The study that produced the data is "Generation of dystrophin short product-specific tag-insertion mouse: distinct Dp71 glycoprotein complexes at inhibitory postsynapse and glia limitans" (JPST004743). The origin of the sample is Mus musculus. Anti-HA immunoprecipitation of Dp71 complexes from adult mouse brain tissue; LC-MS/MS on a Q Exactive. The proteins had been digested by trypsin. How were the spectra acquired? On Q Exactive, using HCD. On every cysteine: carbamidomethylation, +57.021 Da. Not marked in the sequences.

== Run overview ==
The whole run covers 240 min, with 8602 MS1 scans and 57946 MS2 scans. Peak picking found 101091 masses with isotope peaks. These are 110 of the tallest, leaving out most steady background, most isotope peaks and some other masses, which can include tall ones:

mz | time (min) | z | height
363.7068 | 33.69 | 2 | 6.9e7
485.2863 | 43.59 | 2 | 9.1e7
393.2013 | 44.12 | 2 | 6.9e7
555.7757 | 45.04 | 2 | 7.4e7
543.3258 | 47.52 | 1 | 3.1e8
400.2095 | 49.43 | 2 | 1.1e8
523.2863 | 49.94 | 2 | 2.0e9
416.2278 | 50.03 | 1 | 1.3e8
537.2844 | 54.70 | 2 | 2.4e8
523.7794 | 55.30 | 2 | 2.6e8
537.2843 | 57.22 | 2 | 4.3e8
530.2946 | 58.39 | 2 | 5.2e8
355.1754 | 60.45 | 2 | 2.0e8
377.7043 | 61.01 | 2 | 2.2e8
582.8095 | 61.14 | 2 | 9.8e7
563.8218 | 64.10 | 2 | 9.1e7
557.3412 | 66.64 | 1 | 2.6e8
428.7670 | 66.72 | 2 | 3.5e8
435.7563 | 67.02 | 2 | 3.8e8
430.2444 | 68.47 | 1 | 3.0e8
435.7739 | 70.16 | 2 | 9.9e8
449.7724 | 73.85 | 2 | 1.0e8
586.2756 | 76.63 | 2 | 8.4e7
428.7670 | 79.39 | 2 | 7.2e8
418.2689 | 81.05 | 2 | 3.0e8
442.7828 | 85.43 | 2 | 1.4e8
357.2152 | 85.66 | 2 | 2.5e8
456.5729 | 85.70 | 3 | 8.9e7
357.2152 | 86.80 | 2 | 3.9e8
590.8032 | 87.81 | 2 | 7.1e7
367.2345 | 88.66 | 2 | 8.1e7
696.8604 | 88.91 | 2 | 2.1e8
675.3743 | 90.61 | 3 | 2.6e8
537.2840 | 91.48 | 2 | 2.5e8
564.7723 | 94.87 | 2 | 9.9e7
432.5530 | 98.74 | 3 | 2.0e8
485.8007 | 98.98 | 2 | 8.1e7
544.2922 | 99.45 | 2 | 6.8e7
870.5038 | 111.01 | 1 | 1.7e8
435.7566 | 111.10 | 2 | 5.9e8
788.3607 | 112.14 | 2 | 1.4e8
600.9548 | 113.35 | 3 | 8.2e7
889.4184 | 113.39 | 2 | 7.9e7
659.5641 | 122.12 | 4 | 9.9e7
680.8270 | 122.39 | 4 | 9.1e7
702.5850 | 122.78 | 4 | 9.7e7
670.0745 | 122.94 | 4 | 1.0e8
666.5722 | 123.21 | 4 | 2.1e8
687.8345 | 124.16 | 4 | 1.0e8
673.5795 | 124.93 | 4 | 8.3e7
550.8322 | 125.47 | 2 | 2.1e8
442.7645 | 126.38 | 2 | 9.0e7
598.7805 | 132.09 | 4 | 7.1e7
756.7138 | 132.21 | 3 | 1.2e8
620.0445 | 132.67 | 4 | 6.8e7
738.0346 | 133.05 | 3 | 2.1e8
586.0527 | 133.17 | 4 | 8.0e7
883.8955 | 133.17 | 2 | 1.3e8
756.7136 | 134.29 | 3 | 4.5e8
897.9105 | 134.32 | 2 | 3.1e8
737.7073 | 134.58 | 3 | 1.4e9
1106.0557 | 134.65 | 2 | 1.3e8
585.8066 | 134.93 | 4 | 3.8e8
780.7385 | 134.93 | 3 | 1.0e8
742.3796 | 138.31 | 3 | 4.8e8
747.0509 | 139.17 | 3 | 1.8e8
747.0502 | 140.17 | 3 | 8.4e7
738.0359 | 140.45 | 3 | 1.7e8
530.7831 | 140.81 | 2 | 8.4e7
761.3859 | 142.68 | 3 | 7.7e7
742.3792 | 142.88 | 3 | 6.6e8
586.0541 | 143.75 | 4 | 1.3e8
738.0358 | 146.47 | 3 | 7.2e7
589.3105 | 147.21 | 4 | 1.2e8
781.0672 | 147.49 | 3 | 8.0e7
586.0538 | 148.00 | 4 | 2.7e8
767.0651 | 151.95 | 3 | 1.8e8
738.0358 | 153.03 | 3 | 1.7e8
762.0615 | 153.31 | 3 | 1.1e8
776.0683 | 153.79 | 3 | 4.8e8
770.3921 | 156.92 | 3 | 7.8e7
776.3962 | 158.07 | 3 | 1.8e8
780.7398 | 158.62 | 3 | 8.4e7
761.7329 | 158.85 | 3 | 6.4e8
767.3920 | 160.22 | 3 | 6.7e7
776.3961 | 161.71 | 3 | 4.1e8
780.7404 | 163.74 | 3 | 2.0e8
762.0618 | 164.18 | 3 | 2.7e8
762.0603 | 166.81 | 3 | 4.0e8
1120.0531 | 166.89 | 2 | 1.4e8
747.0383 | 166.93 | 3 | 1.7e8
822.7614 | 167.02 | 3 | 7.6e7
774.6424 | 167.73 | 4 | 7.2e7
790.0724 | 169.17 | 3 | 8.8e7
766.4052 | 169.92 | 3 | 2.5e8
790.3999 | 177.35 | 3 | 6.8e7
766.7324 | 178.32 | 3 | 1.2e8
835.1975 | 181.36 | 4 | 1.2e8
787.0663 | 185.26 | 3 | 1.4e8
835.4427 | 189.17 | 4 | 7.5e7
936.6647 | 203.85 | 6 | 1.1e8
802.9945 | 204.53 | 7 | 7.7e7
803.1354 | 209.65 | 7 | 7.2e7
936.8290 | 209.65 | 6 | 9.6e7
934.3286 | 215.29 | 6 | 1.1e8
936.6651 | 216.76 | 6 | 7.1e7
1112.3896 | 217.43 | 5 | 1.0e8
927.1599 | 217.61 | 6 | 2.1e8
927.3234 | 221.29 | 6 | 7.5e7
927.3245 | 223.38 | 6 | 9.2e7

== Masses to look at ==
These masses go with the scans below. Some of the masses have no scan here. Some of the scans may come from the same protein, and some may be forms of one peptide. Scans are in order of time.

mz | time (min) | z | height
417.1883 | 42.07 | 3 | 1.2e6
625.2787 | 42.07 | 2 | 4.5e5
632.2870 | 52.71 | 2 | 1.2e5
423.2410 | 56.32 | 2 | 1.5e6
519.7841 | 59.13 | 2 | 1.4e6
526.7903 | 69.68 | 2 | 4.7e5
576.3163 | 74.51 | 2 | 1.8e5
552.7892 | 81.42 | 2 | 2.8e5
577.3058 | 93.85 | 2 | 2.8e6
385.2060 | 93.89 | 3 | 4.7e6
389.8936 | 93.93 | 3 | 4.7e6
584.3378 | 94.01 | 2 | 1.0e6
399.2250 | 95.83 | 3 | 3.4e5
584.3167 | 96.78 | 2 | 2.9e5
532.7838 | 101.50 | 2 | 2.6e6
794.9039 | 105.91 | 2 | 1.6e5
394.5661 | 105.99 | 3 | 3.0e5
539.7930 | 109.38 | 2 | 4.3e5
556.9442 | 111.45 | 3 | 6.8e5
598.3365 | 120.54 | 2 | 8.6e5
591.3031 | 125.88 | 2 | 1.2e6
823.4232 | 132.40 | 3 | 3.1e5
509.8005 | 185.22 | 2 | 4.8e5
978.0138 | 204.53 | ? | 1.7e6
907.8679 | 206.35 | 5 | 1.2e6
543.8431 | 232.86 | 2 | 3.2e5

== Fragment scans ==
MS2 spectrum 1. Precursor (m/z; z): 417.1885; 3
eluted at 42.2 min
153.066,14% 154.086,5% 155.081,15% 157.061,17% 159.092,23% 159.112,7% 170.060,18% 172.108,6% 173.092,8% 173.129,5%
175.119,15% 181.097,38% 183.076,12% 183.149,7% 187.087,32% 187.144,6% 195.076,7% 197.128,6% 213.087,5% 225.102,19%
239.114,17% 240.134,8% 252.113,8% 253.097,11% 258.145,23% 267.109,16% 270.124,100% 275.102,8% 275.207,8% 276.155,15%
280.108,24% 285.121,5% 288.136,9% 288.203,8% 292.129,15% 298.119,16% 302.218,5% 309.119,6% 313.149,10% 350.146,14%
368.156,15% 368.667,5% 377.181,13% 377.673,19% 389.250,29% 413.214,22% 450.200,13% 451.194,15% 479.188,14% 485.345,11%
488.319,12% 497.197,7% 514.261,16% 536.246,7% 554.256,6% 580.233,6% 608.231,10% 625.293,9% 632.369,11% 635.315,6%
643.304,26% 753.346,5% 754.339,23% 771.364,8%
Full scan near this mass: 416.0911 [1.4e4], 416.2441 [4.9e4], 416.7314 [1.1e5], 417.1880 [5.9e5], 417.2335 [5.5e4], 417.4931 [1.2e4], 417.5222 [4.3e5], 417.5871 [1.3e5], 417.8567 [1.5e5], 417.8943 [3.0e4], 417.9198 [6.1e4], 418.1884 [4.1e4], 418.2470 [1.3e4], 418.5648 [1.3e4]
Marked peaks: 276.155: y2 +EK, 413.214: y3 +H, 514.261: y4 +T, 643.304: y5 +E, 771.364: y6 +Q, 479.188: b3 +EWY, 258.145: y2-H2O, 625.293: y5-H2O, 313.149: y5-H2O^2+, 753.346: y6-H2O, 754.339: y6-NH3, 377.181: y6-H2O^2+, 377.673: y6-NH3^2+, 298.119: b2-H2O, 288.136: a2, 451.194: a3, 350.146: ETH-H2O internal, 368.156: ETH internal, 497.197: ETHE internal, 159.092: imm. W
Peptide candidates:
  EWYQETHEK - 0.99
From: Microtubule-associated protein 1B (Map1b, P14873)

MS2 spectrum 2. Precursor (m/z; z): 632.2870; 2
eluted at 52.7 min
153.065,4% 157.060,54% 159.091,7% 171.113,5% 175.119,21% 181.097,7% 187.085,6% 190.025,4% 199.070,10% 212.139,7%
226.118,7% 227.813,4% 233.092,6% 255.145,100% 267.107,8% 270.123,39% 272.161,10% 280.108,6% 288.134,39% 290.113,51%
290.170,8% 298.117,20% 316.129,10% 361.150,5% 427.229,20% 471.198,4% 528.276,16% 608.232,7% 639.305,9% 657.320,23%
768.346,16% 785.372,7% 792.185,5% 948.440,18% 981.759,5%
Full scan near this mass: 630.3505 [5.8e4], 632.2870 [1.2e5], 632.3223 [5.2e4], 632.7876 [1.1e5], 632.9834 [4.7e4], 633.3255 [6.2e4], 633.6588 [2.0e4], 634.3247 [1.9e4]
Against scan 1, the neutral mass is about 14.02 Da heavier. Moved by the same mass: that scan's y2 to 290.170, y3 to 427.229, y4 to 528.276, y5 to 657.320, y6 to 785.372.
Marked peaks: 290.170: y2 +E[+14.0157]K, 427.229: y3 +H, 528.276: y4 +T, 657.320: y5 +E, 785.372: y6 +Q, 948.440: y7 +Y, 316.129: b2 +EW, 272.161: y2-H2O, 639.305: y5-H2O, 768.346: y6-NH3, 298.117: b2-H2O, 288.134: a2, 159.091: imm. W
Peptide candidates:
  EWYQETHE[+14.0157]K - 0.85
From: Microtubule-associated protein 1B (Map1b, P14873)

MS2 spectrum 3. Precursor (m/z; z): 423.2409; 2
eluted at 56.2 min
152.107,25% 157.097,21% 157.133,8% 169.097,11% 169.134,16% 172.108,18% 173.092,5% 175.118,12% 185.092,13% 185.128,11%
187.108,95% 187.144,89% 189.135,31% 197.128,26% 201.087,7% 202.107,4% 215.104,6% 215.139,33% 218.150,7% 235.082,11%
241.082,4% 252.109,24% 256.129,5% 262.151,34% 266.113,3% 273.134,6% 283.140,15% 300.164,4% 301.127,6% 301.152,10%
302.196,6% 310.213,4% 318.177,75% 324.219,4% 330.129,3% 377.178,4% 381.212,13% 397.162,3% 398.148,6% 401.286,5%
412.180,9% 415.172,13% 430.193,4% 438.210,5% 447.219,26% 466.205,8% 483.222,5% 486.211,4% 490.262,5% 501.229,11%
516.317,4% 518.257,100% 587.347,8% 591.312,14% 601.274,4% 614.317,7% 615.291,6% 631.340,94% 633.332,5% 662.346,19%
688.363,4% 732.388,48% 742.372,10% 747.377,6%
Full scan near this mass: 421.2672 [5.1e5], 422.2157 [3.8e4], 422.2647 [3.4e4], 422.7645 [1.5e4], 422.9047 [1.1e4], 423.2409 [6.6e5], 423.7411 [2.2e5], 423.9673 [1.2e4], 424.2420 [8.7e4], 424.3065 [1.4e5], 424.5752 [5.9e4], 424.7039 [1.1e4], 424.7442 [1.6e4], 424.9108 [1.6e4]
Marked peaks: 189.135: y1 +R[+14.0157], 318.177: y2 +E, 447.219: y3 +E, 518.257: y4 +A, 631.340: y5 +I, 732.388: y6 +T, 215.139: b2 +LT, 172.108: y1-NH3, 300.164: y2-H2O, 301.152: y2-NH3, 430.193: y3-NH3, 501.229: y4-NH3, 614.317: y5-NH3, 197.128: b2-H2O, 310.213: b3-H2O, 187.144: a2, 157.133: IA-CO internal, 173.092: AE-CO internal, 185.128: IA internal, 201.087: AE internal, 330.129: AEE internal
Peptide candidates:
  LTIAEER[+14.0157] - 0.70
  LTIAEE[+14.0157]R - 0.15
From: Small ribosomal subunit protein eS4 (Rps4x, P62702)

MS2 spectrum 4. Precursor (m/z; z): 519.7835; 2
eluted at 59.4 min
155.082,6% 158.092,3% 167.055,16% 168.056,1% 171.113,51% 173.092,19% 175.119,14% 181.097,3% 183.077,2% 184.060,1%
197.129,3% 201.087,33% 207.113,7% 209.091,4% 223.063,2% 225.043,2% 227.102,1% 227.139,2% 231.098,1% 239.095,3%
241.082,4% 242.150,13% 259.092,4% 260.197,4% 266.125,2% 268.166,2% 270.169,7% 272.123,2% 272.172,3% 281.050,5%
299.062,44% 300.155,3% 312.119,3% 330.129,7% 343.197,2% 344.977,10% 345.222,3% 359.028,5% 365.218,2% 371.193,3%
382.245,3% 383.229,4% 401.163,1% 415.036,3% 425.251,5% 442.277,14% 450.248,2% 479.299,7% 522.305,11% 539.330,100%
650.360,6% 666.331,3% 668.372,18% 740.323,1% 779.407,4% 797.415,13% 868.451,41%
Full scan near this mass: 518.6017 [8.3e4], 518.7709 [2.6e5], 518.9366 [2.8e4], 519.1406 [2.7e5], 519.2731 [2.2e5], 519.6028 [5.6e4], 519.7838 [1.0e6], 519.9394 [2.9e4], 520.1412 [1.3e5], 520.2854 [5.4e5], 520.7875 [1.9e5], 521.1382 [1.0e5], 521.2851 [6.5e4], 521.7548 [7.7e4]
Marked peaks: 175.119: y1 +R, 345.222: y3 +GL, 442.277: y4 +P, 539.330: y5 +P, 270.169: y5^2+, 668.372: y6 +E, 797.415: y7 +E, 868.451: y8 +A, 171.113: b2 +AV, 242.150: b3 +A, 371.193: b4 +E, 158.092: y1-NH3, 425.251: y4-NH3, 522.305: y5-NH3, 650.360: y6-H2O, 779.407: y7-H2O, 343.197: a4, 155.082: PG internal, 173.092: AE-CO internal, 183.077: AE-H2O internal, 201.087: AE internal, 209.091: EP-H2O internal, 227.102: EP internal, 231.098: EE-CO internal, 241.082: EE-H2O internal, 259.092: EE internal, 268.166: PGL internal, 300.155: VAE internal, 312.119: AEE-H2O internal, 330.129: AEE internal, 365.218: PPGL internal
Peptide candidates:
  AVAEEPPGLR - 0.99
From: ATP-binding cassette sub-family F member 1 (Abcf1, Q6P542)

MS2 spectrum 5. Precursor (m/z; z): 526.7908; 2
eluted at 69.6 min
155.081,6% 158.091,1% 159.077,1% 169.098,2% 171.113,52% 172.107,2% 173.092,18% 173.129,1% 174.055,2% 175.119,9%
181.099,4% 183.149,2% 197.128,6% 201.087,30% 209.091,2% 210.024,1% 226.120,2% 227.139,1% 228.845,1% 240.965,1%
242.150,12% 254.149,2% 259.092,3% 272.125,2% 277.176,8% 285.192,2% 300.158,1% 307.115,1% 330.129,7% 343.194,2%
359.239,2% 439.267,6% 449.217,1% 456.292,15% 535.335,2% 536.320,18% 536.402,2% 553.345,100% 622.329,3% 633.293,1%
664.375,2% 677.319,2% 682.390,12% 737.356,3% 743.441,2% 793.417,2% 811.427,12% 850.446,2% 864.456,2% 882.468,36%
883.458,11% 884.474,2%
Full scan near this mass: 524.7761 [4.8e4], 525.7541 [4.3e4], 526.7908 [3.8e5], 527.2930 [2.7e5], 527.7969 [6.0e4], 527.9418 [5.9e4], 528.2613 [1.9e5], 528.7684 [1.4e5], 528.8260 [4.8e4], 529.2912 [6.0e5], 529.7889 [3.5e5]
Marked peaks: 359.239: y3 +GLR[+14.0157], 456.292: y4 +P, 553.345: y5 +P, 277.176: y5^2+, 682.390: y6 +E, 811.427: y7 +E, 882.468: y8 +A, 171.113: b2 +AV, 242.150: b3 +A, 172.107: y1-NH3, 285.192: y2-NH3, 439.267: y4-NH3, 536.320: y5-NH3, 664.375: y6-H2O, 793.417: y7-H2O, 155.081: PG internal, 173.092: AE-CO internal, 201.087: AE internal, 259.092: EE internal, 300.158: VAE internal, 330.129: AEE internal
Peptide candidates:
  AVAEEPPGLR[+14.0157] - 0.40
From: ATP-binding cassette sub-family F member 1 (Abcf1, Q6P542), if the peptide is right

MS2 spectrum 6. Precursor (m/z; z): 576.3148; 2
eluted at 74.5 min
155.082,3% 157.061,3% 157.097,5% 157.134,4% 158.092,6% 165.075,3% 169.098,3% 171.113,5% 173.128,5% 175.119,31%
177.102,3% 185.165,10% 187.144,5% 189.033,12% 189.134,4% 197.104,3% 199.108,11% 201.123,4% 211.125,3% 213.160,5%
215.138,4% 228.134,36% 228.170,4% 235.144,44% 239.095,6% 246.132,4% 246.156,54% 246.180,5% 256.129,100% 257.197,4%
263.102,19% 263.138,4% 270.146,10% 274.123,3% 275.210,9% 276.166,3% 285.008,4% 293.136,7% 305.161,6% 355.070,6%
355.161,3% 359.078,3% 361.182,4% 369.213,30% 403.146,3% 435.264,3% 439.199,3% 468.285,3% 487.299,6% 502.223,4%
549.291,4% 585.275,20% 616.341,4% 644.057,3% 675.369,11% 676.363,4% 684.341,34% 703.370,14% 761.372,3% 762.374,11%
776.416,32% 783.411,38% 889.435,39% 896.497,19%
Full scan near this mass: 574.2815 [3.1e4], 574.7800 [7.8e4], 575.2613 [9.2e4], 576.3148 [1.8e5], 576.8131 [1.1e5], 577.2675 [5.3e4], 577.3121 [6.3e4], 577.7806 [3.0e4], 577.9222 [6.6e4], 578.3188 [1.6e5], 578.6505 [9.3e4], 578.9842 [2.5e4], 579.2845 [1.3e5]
Marked peaks: 175.119: y1 +R, 246.156: y2 +A, 361.182: y3 +D, 585.275: y5 +SH, 684.341: y6 +V, 783.411: y7 +V, 896.497: y8 +I, 157.061: b2 +[+27.9949]-GA, 256.129: b3 +V, 369.213: b4 +I, 468.285: b5 +V, 158.092: y1-NH3, 228.134: a3, 171.113: AV internal, 185.165: VI-CO internal, 213.160: VI internal
Peptide candidates:
  [+27.9949]-GAVIVVSHDAR - 0.80
From: ATP-binding cassette sub-family F member 1 (Abcf1, Q6P542), if the peptide is right

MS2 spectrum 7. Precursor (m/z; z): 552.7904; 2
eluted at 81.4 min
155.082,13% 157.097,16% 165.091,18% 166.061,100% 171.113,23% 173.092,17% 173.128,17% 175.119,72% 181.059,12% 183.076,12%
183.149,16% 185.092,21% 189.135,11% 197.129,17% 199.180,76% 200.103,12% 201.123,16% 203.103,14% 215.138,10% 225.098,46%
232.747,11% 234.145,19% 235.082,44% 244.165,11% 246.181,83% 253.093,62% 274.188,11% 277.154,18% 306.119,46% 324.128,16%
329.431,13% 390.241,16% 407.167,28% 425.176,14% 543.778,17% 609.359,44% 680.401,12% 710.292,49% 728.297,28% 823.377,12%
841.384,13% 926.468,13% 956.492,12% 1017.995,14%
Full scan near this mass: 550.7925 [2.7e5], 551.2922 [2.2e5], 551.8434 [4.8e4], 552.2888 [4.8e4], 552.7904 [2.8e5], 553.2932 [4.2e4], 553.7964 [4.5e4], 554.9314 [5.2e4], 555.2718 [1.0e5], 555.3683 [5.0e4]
Marked peaks: 246.181: y2 +VK, 680.401: y6, 166.061: b1 +[+27.9949]-H, 253.093: b2 +S, 324.128: b3 +A, 425.176: b4 +T, 235.082: b2-H2O, 306.119: b3-H2O, 407.167: b4-H2O, 728.297: b7-H2O, 841.384: b8-H2O, 225.098: a2, 543.778: precursor-H2O^2+, 155.082: AT-H2O internal, 173.092: AT internal, 173.128: SI-CO internal, 201.123: SI internal
Peptide candidates:
  [+27.9949]-HSATFSSIVK - 0.85
From: Microtubule-associated protein 1S (Map1s, Q8C052)

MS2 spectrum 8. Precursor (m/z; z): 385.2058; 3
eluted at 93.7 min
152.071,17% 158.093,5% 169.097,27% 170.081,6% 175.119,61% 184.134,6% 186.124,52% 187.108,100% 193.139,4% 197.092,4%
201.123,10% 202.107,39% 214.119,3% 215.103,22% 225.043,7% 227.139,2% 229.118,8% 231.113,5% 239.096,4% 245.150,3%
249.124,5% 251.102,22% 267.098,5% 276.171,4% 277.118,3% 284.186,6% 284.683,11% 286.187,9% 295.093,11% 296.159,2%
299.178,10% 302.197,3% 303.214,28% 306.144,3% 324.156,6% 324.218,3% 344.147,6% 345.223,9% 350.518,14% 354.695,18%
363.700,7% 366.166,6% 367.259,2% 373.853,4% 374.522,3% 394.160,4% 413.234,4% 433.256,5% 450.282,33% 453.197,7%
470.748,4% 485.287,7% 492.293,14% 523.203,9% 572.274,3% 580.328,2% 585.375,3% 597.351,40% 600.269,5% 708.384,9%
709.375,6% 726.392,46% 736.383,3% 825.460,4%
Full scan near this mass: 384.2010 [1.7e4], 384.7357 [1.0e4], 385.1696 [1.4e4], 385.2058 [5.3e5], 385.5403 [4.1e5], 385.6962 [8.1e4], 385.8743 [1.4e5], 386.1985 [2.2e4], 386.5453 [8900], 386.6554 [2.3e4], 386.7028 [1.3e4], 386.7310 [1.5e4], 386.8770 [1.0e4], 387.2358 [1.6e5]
Marked peaks: 175.119: y1 +R, 303.214: y2 +K, 450.282: y3 +F, 597.351: y4 +F, 299.178: y4^2+, 726.392: y5 +E, 363.700: y5^2+, 825.460: y6 +V, 413.234: y6^2+, 470.748: y7^2+ +D, 214.119: b2 +NV, 158.093: y1-NH3, 286.187: y2-NH3, 433.256: y3-NH3, 580.328: y4-NH3, 708.384: y5-H2O, 354.695: y5-H2O^2+, 197.092: b2-NH3, 186.124: a2, 187.108: VD-CO internal, 201.123: VE-CO internal, 215.103: VD internal, 229.118: VE internal, 249.124: EF-CO internal, 276.171: FK internal, 277.118: EF internal, 344.147: DVE internal
Peptide candidates:
  NVDVEFFKR - 0.99
From: Microtubule-associated protein 1B (Map1b, P14873)

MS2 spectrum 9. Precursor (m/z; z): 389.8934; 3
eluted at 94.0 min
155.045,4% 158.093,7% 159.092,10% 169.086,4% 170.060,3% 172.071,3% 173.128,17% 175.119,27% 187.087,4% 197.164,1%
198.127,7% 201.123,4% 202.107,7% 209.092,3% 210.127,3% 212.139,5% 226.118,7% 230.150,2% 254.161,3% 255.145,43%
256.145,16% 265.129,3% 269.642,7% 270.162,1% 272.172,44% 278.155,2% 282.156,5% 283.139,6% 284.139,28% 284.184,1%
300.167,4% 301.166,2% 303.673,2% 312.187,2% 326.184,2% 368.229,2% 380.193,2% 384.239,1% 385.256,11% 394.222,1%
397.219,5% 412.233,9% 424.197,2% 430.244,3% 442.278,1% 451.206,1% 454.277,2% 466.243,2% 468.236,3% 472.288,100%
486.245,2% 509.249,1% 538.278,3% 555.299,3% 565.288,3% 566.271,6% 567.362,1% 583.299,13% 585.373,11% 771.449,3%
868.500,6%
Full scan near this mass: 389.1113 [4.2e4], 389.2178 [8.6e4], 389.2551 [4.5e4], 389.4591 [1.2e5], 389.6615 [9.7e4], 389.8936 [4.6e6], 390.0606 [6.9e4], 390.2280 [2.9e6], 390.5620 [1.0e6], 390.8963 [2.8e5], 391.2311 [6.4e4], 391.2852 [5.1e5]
Marked peaks: 175.119: y1 +R, 272.172: y2 +P, 385.256: y3 +L, 472.288: y4 +S, 585.373: y5 +I, 771.449: y6 +W, 868.500: y7 +P, 172.071: b2 +GN, 300.167: b3 +K, 397.219: b4 +P, 583.299: b5 +W, 158.093: y1-NH3, 254.161: y2-H2O, 255.145: y2-NH3, 368.229: y3-NH3, 454.277: y4-H2O, 567.362: y5-H2O, 284.184: y5-H2O^2+, 155.045: b2-NH3, 282.156: b3-H2O, 283.139: b3-NH3, 380.193: b4-NH3, 565.288: b5-H2O, 566.271: b5-NH3, 173.128: IS-CO internal, 201.123: IS internal, 256.145: PW-CO internal, 284.139: PW internal, 412.233: KPW internal, 159.092: imm. W
Peptide candidates:
  GNKPWISLPR - 0.99
From: Small ribosomal subunit protein eS4 (Rps4x, P62702)

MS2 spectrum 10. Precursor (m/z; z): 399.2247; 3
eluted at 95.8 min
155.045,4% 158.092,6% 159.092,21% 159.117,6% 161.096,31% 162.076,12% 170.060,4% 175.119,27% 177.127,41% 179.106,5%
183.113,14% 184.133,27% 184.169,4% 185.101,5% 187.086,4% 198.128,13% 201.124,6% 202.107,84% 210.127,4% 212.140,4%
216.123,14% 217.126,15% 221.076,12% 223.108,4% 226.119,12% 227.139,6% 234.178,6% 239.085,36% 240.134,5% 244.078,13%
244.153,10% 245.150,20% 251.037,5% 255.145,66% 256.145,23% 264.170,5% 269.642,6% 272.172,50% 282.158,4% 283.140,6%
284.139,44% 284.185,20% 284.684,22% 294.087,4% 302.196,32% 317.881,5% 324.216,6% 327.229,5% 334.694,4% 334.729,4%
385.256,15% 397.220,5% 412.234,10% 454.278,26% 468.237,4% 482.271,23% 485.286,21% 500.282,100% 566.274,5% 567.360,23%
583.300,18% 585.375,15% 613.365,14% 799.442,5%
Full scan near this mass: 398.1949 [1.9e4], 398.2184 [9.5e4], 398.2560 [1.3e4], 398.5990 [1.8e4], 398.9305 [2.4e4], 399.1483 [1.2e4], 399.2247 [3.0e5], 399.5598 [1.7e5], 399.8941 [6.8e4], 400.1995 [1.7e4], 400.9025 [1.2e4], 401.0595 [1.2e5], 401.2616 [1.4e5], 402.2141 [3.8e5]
Relative to scan 9, the neutral mass is about 27.99 Da heavier. The peaks in common include scan 9's b4, b5, y1, y2 and y3. Moved by the same mass: that scan's y4 to 500.282, y5 to 613.365, y6 to 799.442.
Marked peaks: 175.119: y1 +R, 272.172: y2 +P, 385.256: y3 +L, 500.282: y4 +S[+27.9949], 613.365: y5 +I, 799.442: y6 +W, 397.220: b4, 583.300: b5 +W, 158.092: y1-NH3, 255.145: y2-NH3, 482.271: y4-H2O, 155.045: b2-NH3, 282.158: b3-H2O, 283.140: b3-NH3, 566.274: b5-NH3, 412.234: KPW internal, 159.092: imm. W
Peptide candidates:
  GNKPWIS[+27.9949]LPR - 0.90
From: Small ribosomal subunit protein eS4 (Rps4x, P62702)

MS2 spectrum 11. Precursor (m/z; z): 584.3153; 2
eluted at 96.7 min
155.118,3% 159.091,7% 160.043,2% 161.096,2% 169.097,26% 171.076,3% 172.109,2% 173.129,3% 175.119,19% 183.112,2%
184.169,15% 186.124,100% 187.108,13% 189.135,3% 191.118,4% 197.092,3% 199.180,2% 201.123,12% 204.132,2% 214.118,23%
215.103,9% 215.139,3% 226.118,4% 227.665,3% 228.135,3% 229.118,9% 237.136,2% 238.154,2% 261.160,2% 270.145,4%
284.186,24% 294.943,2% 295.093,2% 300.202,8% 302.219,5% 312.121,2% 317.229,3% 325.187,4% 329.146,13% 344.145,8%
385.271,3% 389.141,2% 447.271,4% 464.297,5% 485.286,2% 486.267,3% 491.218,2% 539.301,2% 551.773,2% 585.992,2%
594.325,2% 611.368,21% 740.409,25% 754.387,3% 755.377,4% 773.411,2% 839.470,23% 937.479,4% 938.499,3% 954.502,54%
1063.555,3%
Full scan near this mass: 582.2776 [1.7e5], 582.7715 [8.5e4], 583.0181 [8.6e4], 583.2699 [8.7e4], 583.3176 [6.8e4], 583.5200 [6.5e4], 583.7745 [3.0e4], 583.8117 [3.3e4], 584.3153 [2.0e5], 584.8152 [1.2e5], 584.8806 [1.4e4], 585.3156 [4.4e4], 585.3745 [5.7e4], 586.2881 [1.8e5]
Relative to scan 8, the neutral mass is about 14.02 Da heavier. Shared peaks include that scan's b2 and y1. Moved by the same mass: scan 8's y2 to 317.229, y3 to 464.297, y4 to 611.368, y5 to 740.409, y6 to 839.470.
Marked peaks: 175.119: y1 +R, 317.229: y2 +K[+14.0157], 464.297: y3 +F, 611.368: y4 +F, 740.409: y5 +E, 839.470: y6 +V, 954.502: y7 +D, 214.118: b2 +NV, 329.146: b3 +D, 300.202: y2-NH3, 447.271: y3-NH3, 937.479: y7-NH3, 197.092: b2-NH3, 312.121: b3-NH3, 186.124: a2, 187.108: VD-CO internal, 201.123: VE-CO internal, 215.103: VD internal, 229.118: VE internal, 344.145: DVE internal
Peptide candidates:
  NVDVEFFK[+14.0157]R - 0.50
  NVDVEFFKR[+14.0157] - 0.35
From: Microtubule-associated protein 1B (Map1b, P14873)

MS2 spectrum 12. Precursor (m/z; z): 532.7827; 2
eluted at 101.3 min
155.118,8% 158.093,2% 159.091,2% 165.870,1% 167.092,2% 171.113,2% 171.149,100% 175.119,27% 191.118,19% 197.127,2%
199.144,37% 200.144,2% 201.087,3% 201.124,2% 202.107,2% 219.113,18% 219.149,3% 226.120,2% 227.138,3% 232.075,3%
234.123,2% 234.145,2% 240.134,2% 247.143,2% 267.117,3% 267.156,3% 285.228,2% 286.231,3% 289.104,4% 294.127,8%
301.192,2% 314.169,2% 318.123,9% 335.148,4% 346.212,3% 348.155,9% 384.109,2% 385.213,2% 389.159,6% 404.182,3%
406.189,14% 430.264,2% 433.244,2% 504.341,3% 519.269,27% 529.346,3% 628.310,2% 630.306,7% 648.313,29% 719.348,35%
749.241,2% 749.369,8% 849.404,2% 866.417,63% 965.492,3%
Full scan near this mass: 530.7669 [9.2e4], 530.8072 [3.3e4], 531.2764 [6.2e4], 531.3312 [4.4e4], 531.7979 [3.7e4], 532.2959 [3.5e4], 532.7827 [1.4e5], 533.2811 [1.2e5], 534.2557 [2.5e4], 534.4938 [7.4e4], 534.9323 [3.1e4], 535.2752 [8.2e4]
Marked peaks: 175.119: y1 +R, 335.148: y2 +C, 406.189: y3 +A, 519.269: y4 +L, 648.313: y5 +E, 719.348: y6 +A, 866.417: y7 +F, 965.492: y8 +V, 199.144: b2 +VV, 346.212: b3 +F, 158.093: y1-NH3, 318.123: y2-NH3, 389.159: y3-NH3, 630.306: y5-H2O, 171.149: a2, 191.118: FA-CO internal, 201.087: AE internal, 219.113: FA internal, 219.149: VF-CO internal, 232.075: AC internal, 247.143: VF internal, 314.169: AEL internal, 348.155: FAE internal
Peptide candidates:
  VVFAELACR - 0.99
From: ATP-binding cassette sub-family F member 1 (Abcf1, Q6P542)

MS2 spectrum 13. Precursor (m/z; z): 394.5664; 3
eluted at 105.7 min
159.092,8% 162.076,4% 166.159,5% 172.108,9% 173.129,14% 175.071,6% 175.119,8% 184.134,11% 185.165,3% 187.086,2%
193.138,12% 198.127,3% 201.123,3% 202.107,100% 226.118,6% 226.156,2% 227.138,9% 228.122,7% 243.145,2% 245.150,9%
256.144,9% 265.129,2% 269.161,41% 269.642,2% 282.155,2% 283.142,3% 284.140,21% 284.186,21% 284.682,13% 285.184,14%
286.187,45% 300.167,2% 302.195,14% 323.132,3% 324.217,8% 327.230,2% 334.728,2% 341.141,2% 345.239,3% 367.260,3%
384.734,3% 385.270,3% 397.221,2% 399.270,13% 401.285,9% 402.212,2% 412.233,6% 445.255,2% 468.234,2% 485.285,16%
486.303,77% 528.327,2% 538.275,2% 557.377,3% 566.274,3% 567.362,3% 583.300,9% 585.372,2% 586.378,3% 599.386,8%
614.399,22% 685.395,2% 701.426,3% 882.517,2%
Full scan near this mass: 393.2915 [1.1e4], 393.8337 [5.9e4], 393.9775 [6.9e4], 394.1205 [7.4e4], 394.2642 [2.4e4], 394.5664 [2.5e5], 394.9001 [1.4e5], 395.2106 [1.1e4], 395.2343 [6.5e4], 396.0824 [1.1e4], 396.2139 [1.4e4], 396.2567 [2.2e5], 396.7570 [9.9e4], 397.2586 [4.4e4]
Against scan 9, the neutral mass is about 14.02 Da heavier. Shared peaks include that scan's b3, b4 and b5. Shifted by that mass: that scan's y2 to 286.187, y3 to 399.270, y4 to 486.303, y5 to 599.386, y7 to 882.517.
Marked peaks: 286.187: y2 +PR[+14.0157], 399.270: y3 +L, 486.303: y4 +S, 599.386: y5 +I, 882.517: y7 +PW, 300.167: b3 +GNK, 397.221: b4 +P, 583.300: b5 +W, 172.108: y1-NH3, 269.161: y2-NH3, 282.155: b3-H2O, 283.142: b3-NH3, 566.274: b5-NH3, 412.233: KPW internal, 159.092: imm. W
Peptide candidates:
  GNKPWISLPR[+14.0157] - 0.80
From: Small ribosomal subunit protein eS4 (Rps4x, P62702), if the peptide is right

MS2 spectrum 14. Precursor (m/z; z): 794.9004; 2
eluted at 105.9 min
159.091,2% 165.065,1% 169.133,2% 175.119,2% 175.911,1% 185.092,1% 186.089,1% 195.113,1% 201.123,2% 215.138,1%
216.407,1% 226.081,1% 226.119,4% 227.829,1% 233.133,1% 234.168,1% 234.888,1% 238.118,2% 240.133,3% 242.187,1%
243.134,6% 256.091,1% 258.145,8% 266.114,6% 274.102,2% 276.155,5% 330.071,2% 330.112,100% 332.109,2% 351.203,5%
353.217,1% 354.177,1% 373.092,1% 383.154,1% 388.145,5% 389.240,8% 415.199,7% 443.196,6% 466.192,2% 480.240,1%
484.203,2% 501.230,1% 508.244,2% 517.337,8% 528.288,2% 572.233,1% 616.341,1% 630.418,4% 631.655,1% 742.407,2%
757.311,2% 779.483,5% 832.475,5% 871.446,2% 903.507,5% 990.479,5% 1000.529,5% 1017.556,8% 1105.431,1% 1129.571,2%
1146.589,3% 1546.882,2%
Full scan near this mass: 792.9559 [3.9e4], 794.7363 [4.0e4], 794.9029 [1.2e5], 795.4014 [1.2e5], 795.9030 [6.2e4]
Marked peaks: 276.155: y2 +EK, 389.240: y3 +L, 517.337: y4 +K, 630.418: y5 +I, 832.475: y7 +SD, 903.507: y8 +A, 1017.556: y9 +N, 1146.589: y10 +E, 330.112: b3 +[-17.0265]-QAM[+15.9949], 443.196: b4 +L, 572.233: b5 +E, 757.311: b7 +NA, 258.145: y2-H2O, 1000.529: y9-NH3, 1129.571: y10-NH3, 165.065: b2-H2O, 266.114: b3-CH4SO, 508.244: b5-CH4SO, 415.199: a4, 186.089: NA internal, 215.138: LE-CO internal, 242.187: IK internal, 243.134: LE internal, 256.091: ASD-H2O internal, 274.102: ASD internal, 388.145: NASD internal
Peptide candidates:
  [-17.0265]-QAM[+15.9949]LENASDIKLEK - 0.99
From: ATP-binding cassette sub-family F member 1 (Abcf1, Q6P542)

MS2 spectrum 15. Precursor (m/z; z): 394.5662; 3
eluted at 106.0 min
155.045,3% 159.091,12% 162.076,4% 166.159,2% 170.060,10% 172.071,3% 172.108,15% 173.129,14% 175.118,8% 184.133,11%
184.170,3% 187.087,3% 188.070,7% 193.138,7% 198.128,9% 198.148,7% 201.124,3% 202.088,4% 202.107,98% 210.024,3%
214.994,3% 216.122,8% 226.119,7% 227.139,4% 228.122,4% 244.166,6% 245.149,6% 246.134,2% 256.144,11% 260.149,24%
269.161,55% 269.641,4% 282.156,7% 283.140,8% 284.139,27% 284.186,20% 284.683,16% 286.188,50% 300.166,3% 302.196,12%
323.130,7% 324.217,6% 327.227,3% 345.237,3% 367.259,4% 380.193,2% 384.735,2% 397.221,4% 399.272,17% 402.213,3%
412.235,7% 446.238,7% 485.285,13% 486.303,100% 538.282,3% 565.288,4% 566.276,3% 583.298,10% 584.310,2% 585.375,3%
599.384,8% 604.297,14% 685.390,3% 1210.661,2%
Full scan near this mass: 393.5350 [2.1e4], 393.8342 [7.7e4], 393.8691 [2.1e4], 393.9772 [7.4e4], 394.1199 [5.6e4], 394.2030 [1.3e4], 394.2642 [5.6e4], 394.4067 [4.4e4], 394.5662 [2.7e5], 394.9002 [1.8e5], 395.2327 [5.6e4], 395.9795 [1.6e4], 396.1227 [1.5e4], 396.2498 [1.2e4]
Against scan 9, the neutral mass is about 14.02 Da heavier. Shared peaks include that scan's b2, b3, b4 and b5. Shifted by that mass: scan 9's y2 to 286.188, y3 to 399.272, y4 to 486.303, y5 to 599.384.
Marked peaks: 286.188: y2 +PR[+14.0157], 399.272: y3 +L, 486.303: y4 +S, 599.384: y5 +I, 172.071: b2 +GN, 300.166: b3 +K, 397.221: b4 +P, 583.298: b5 +W, 172.108: y1-NH3, 269.161: y2-NH3, 155.045: b2-NH3, 282.156: b3-H2O, 283.140: b3-NH3, 380.193: b4-NH3, 565.288: b5-H2O, 566.276: b5-NH3, 173.129: IS-CO internal, 201.124: IS internal, 256.144: PW-CO internal, 284.139: PW internal, 412.235: KPW internal, 159.091: imm. W
Peptide candidates:
  GNKPWISLPR[+14.0157] - 0.80
From: Small ribosomal subunit protein eS4 (Rps4x, P62702), if the peptide is right

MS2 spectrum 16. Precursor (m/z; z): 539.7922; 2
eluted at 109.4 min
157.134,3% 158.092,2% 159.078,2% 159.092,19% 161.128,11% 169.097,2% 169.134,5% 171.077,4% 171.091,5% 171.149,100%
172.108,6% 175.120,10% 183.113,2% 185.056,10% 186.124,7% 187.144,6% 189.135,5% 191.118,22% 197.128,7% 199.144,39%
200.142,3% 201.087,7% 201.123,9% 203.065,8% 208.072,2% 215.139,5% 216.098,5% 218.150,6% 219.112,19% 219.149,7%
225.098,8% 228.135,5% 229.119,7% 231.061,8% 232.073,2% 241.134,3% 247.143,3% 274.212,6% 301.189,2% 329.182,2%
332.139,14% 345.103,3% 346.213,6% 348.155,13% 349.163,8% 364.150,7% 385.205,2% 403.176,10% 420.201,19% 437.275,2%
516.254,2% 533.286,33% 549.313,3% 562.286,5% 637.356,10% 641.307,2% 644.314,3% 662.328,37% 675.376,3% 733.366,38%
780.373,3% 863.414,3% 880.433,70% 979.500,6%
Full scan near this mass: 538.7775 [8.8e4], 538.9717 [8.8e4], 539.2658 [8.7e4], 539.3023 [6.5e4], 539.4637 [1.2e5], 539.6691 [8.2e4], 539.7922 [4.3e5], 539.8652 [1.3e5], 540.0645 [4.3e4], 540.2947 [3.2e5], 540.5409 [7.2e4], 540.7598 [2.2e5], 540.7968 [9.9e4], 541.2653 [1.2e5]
Compared with scan 12, the neutral mass is about 14.02 Da heavier. Shared peaks include scan 12's b2 and b3. Shifted by that mass: scan 12's y1 to 189.135, y2 to 349.163, y3 to 420.201, y4 to 533.286, y5 to 662.328.
Marked peaks: 189.135: y1 +R[+14.0157], 349.163: y2 +C, 420.201: y3 +A, 533.286: y4 +L, 662.328: y5 +E, 733.366: y6 +A, 880.433: y7 +F, 979.500: y8 +V, 199.144: b2 +VV, 346.213: b3 +F, 172.108: y1-NH3, 332.139: y2-NH3, 403.176: y3-NH3, 516.254: y4-NH3, 644.314: y5-H2O, 863.414: y7-NH3, 171.149: a2, 191.118: FA-CO internal, 201.087: AE internal, 219.112: FA internal, 219.149: VF-CO internal, 232.073: AC internal, 247.143: VF internal, 348.155: FAE internal, 385.205: AELA internal
Peptide candidates:
  VVFAELACR[+14.0157] - 0.90
From: ATP-binding cassette sub-family F member 1 (Abcf1, Q6P542)

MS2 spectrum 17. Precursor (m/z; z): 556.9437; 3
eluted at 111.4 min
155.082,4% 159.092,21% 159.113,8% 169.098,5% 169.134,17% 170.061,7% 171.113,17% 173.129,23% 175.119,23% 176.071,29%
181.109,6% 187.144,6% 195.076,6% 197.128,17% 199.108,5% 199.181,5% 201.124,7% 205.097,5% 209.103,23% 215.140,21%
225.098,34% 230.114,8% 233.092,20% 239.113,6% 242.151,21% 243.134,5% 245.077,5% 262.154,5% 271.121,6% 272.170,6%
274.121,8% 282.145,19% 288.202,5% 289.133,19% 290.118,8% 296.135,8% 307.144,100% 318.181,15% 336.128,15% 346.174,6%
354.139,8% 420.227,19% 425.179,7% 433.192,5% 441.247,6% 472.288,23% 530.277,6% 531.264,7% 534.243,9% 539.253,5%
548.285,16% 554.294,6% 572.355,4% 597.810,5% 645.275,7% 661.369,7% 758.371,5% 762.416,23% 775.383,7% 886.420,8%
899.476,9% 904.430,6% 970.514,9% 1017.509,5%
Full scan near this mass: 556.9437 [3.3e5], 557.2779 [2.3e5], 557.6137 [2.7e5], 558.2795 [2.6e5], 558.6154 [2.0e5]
Marked peaks: 307.144: y2 +CK, 420.227: y3 +I, 548.285: y4 +Q, 661.369: y5 +I, 762.416: y6 +T, 899.476: y7 +H, 970.514: y8 +A, 554.294: y9^2+ +H, 597.810: y10^2+ +S, 176.071: b1 +[+27.9949]-F, 233.092: b2 +G, 346.174: b3 +L, 289.133: y2-H2O, 290.118: y2-NH3, 530.277: y4-H2O, 531.264: y4-NH3, 205.097: a2, 318.181: a3, 296.135: SHA internal, 336.128: ESH-H2O internal, 354.139: ESH internal, 425.179: ESHA internal, 433.192: SHAH internal
Peptide candidates:
  [+27.9949]-FGLESHAHTIQICK - 0.85
From: ATP-binding cassette sub-family F member 1 (Abcf1, Q6P542)

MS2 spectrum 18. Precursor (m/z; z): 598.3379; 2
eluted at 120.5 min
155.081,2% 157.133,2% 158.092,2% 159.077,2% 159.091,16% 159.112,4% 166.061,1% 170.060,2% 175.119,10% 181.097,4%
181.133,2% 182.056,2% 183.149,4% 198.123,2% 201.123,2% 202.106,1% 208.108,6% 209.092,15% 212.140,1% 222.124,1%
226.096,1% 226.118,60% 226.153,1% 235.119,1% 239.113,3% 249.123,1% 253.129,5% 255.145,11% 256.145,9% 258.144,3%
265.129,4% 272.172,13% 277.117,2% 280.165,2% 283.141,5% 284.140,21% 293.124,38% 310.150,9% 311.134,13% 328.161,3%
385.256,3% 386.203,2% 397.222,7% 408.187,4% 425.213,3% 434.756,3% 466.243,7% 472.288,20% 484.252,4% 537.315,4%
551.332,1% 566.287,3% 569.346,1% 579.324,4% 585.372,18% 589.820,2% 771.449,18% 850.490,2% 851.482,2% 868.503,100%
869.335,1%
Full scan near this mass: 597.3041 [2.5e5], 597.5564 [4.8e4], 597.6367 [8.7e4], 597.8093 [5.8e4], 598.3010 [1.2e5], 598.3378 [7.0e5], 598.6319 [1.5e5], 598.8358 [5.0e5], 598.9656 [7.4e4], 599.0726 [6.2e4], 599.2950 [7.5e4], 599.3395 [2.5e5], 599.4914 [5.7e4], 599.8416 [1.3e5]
The same neutral mass as scan 10, at another charge, but 25 min later. A modification may sit on another residue here, which would move the fragments between the two sites. Recurring here: scan 10's y1, y2 and y3.
Marked peaks: 175.119: y1 +R, 272.172: y2 +P, 385.256: y3 +L, 472.288: y4 +S, 585.372: y5 +I, 771.449: y6 +W, 868.503: y7 +P, 434.756: y7^2+, 328.161: b3 +[+27.9949]-GNK, 425.213: b4 +P, 158.092: y1-NH3, 255.145: y2-NH3, 850.490: y7-H2O, 851.482: y7-NH3, 182.056: b2-H2O, 310.150: b3-H2O, 311.134: b3-NH3, 408.187: b4-NH3, 397.222: a4, 589.820: precursor-NH3^2+, 201.123: IS internal, 226.153: KP internal, 256.145: PW-CO internal, 284.140: PW internal, 484.252: PWIS internal, 159.091: imm. W
Peptide candidates:
  [+27.9949]-GNKPWISLPR - 0.85
From: Small ribosomal subunit protein eS4 (Rps4x, P62702)

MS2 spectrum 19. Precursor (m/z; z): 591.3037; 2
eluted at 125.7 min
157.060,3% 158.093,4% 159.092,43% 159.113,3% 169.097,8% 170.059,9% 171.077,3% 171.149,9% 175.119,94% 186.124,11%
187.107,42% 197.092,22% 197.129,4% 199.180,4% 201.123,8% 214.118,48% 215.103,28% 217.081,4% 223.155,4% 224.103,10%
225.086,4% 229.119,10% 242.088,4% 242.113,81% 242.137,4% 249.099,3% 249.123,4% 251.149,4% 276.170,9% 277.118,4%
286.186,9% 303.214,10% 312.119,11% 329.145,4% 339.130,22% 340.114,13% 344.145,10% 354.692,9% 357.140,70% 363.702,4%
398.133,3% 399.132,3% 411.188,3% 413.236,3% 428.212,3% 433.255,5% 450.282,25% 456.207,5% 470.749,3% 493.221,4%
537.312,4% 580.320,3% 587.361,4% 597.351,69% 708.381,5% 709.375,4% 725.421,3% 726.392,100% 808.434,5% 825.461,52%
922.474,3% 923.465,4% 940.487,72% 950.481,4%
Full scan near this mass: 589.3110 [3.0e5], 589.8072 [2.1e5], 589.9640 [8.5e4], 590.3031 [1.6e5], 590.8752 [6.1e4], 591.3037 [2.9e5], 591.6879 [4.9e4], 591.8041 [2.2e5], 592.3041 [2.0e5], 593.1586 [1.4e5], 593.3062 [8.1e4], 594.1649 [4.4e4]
Against scan 8, the neutral mass is about 28.00 Da heavier. Recurring here: scan 8's y2, y3, y4, y5, y5^2+, y6, y6^2+ and y7^2+. Shifted by that mass: that scan's b2 to 242.113.
Marked peaks: 175.119: y1 +R, 303.214: y2 +K, 450.282: y3 +F, 597.351: y4 +F, 726.392: y5 +E, 363.702: y5^2+, 825.461: y6 +V, 413.236: y6^2+, 940.487: y7 +D, 470.749: y7^2+, 242.113: b2 +[+27.9949]-NV, 357.140: b3 +D, 456.207: b4 +V, 158.093: y1-NH3, 286.186: y2-NH3, 433.255: y3-NH3, 580.320: y4-NH3, 708.381: y5-H2O, 354.692: y5-H2O^2+, 808.434: y6-NH3, 922.474: y7-H2O, 923.465: y7-NH3, 224.103: b2-H2O, 225.086: b2-NH3, 339.130: b3-H2O, 340.114: b3-NH3, 214.118: a2, 329.145: a3, 428.212: a4, 187.107: VD-CO internal, 201.123: VE-CO internal, 215.103: VD internal, 229.119: VE internal, 249.123: EF-CO internal, 276.170: FK internal, 277.118: EF internal, 344.145: DVE internal
Peptide candidates:
  [+27.9949]-NVDVEFFKR - 0.65
From: Microtubule-associated protein 1B (Map1b, P14873), if the peptide is right

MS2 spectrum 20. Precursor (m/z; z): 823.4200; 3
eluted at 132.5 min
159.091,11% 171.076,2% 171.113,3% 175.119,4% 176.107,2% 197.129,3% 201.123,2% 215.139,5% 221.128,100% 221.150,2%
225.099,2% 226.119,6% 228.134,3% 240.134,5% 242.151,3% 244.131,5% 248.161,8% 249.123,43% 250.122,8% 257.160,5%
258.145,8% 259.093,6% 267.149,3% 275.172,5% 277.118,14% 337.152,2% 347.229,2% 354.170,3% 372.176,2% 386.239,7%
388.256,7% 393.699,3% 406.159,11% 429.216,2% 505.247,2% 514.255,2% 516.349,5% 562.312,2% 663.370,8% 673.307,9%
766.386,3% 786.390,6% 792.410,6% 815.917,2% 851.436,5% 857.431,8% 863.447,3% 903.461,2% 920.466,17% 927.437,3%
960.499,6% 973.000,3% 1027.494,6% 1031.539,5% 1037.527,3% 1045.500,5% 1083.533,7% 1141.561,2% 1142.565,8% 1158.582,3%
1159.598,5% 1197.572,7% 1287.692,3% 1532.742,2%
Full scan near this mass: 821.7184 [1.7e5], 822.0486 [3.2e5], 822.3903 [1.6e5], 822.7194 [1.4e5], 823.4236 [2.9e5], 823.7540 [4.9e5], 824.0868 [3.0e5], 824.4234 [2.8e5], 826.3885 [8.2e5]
Marked peaks: 275.172: y2 +QK, 388.256: y3 +L, 516.349: y4 +K, 960.499: y8, 1031.539: y9 +A, 1159.598: y10 +Q, 1287.692: y11 +K, 766.386: y13^2+ +ED, 815.917: y14^2+ +V, 851.436: y15^2+ +A, 249.123: b2 +TF, 257.160: y2-H2O, 258.145: y2-NH3, 1142.565: y10-NH3, 221.128: a2, 171.113: AV internal, 242.151: LQ internal, 244.131: DK internal, 259.093: EE internal, 277.118: FE internal, 372.176: EEL internal, 406.159: FEE internal
Peptide candidates:
  TFFEELAVEDKQAGEEEKLQK - 0.90
From: ATP-binding cassette sub-family F member 1 (Abcf1, Q6P542)

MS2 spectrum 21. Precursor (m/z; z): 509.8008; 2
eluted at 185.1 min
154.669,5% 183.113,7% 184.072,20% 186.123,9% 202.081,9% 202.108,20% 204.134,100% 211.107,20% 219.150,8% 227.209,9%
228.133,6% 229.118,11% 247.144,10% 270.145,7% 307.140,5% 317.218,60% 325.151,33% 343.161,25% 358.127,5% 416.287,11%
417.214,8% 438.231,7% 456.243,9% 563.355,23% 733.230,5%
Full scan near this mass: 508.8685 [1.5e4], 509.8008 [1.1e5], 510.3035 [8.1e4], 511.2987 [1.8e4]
Marked peaks: 204.134: y2 +GK, 317.218: y3 +I, 416.287: y4 +V, 563.355: y5 +F, 229.118: b2 +[+27.9949]-LS, 343.161: b3 +N, 456.243: b4 +I, 186.123: y2-H2O, 211.107: b2-H2O, 325.151: b3-H2O, 438.231: b4-H2O, 184.072: SN-H2O internal, 202.081: SN internal, 219.150: FV-CO internal, 228.133: NI internal, 247.144: FV internal
Peptide candidates:
  [+27.9949]-LSNIFVIGK - 0.90
From: Small ribosomal subunit protein eS4 (Rps4x, P62702)

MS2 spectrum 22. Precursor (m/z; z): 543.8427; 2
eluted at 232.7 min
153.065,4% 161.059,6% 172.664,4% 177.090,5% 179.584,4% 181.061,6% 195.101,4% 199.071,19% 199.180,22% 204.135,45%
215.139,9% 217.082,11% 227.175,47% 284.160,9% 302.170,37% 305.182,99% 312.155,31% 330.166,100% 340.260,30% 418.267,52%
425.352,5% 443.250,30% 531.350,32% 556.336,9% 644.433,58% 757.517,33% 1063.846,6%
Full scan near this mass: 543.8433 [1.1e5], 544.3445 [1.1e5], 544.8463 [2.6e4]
Marked peaks: 204.135: y2 +GK, 305.182: y3 +T, 418.267: y4 +L, 531.350: y5 +L, 644.433: y6 +L, 757.517: y7 +L, 217.082: b2 +[+27.9949]-ST, 330.166: b3 +L, 443.250: b4 +L, 556.336: b5 +L, 199.071: b2-H2O, 312.155: b3-H2O, 302.170: a3, 199.180: LL-CO internal, 215.139: TL internal, 227.175: LL internal, 340.260: LLL internal
Peptide candidates:
  [+27.9949]-STLLLLLTGK - 0.80
  S[+27.9949]TLLLLLTGK - 0.05
From: ATP-binding cassette sub-family F member 1 (Abcf1, Q6P542)

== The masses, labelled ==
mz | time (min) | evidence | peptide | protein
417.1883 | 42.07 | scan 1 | EWYQETHEK | Map1b
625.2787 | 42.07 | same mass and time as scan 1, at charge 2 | EWYQETHEK | Map1b
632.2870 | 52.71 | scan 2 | EWYQETHE[+14.0157]K | Map1b
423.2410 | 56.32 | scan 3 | LTIAEER[+14.0157] (site uncertain) | Rps4x
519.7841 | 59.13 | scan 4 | AVAEEPPGLR | Abcf1
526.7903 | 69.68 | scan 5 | AVAEEPPGLR[+14.0157] (only a guess) | Abcf1, if the peptide is right
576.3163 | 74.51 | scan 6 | [+27.9949]-GAVIVVSHDAR (uncertain) | Abcf1, if the peptide is right
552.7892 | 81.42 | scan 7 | [+27.9949]-HSATFSSIVK | Map1s
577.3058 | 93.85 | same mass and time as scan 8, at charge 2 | NVDVEFFKR | Map1b
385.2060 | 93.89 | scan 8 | NVDVEFFKR | Map1b
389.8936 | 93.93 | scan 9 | GNKPWISLPR | Rps4x
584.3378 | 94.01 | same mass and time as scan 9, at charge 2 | GNKPWISLPR | Rps4x
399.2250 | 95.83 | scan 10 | GNKPWIS[+27.9949]LPR | Rps4x
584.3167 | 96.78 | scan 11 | NVDVEFFK[+14.0157]R (site uncertain) | Map1b
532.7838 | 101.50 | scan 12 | VVFAELACR | Abcf1
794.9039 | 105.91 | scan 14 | [-17.0265]-QAM[+15.9949]LENASDIKLEK | Abcf1
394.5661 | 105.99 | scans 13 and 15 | GNKPWISLPR[+14.0157] (uncertain) | Rps4x, if the peptide is right
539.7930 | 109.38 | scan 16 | VVFAELACR[+14.0157] | Abcf1
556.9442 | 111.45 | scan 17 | [+27.9949]-FGLESHAHTIQICK | Abcf1
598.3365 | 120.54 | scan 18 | [+27.9949]-GNKPWISLPR | Rps4x
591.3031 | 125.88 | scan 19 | [+27.9949]-NVDVEFFKR (uncertain) | Map1b, if the peptide is right
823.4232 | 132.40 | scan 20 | TFFEELAVEDKQAGEEEKLQK | Abcf1
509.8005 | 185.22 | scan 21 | [+27.9949]-LSNIFVIGK | Rps4x
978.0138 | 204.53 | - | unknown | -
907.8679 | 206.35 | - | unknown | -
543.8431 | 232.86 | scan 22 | [+27.9949]-STLLLLLTGK (site uncertain) | Abcf1

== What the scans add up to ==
- Scans 1, 2, 8 and 11: 2 peptides of Microtubule-associated protein 1B (Map1b, P14873). These scans cover residues 2367-2375 and 2427-2435 of its 2464 residues. Scan 19 may belong here too.
- Scans 3, 9, 10, 18 and 21: 3 peptides of Small ribosomal subunit protein eS4 (Rps4x, P62702). These scans cover residues 222-240 and 246-252 of its 263 residues. Scans 13 and 15 may belong here too.
- Scans 4, 12, 14, 16, 17, 20 and 22: 6 peptides of ATP-binding cassette sub-family F member 1 (Abcf1, Q6P542). These scans cover residues 40-60, 163-172, 287-300, 657-666, 721-734 and 743-751 of its 837 residues. Scans 5 and 6 may belong here too.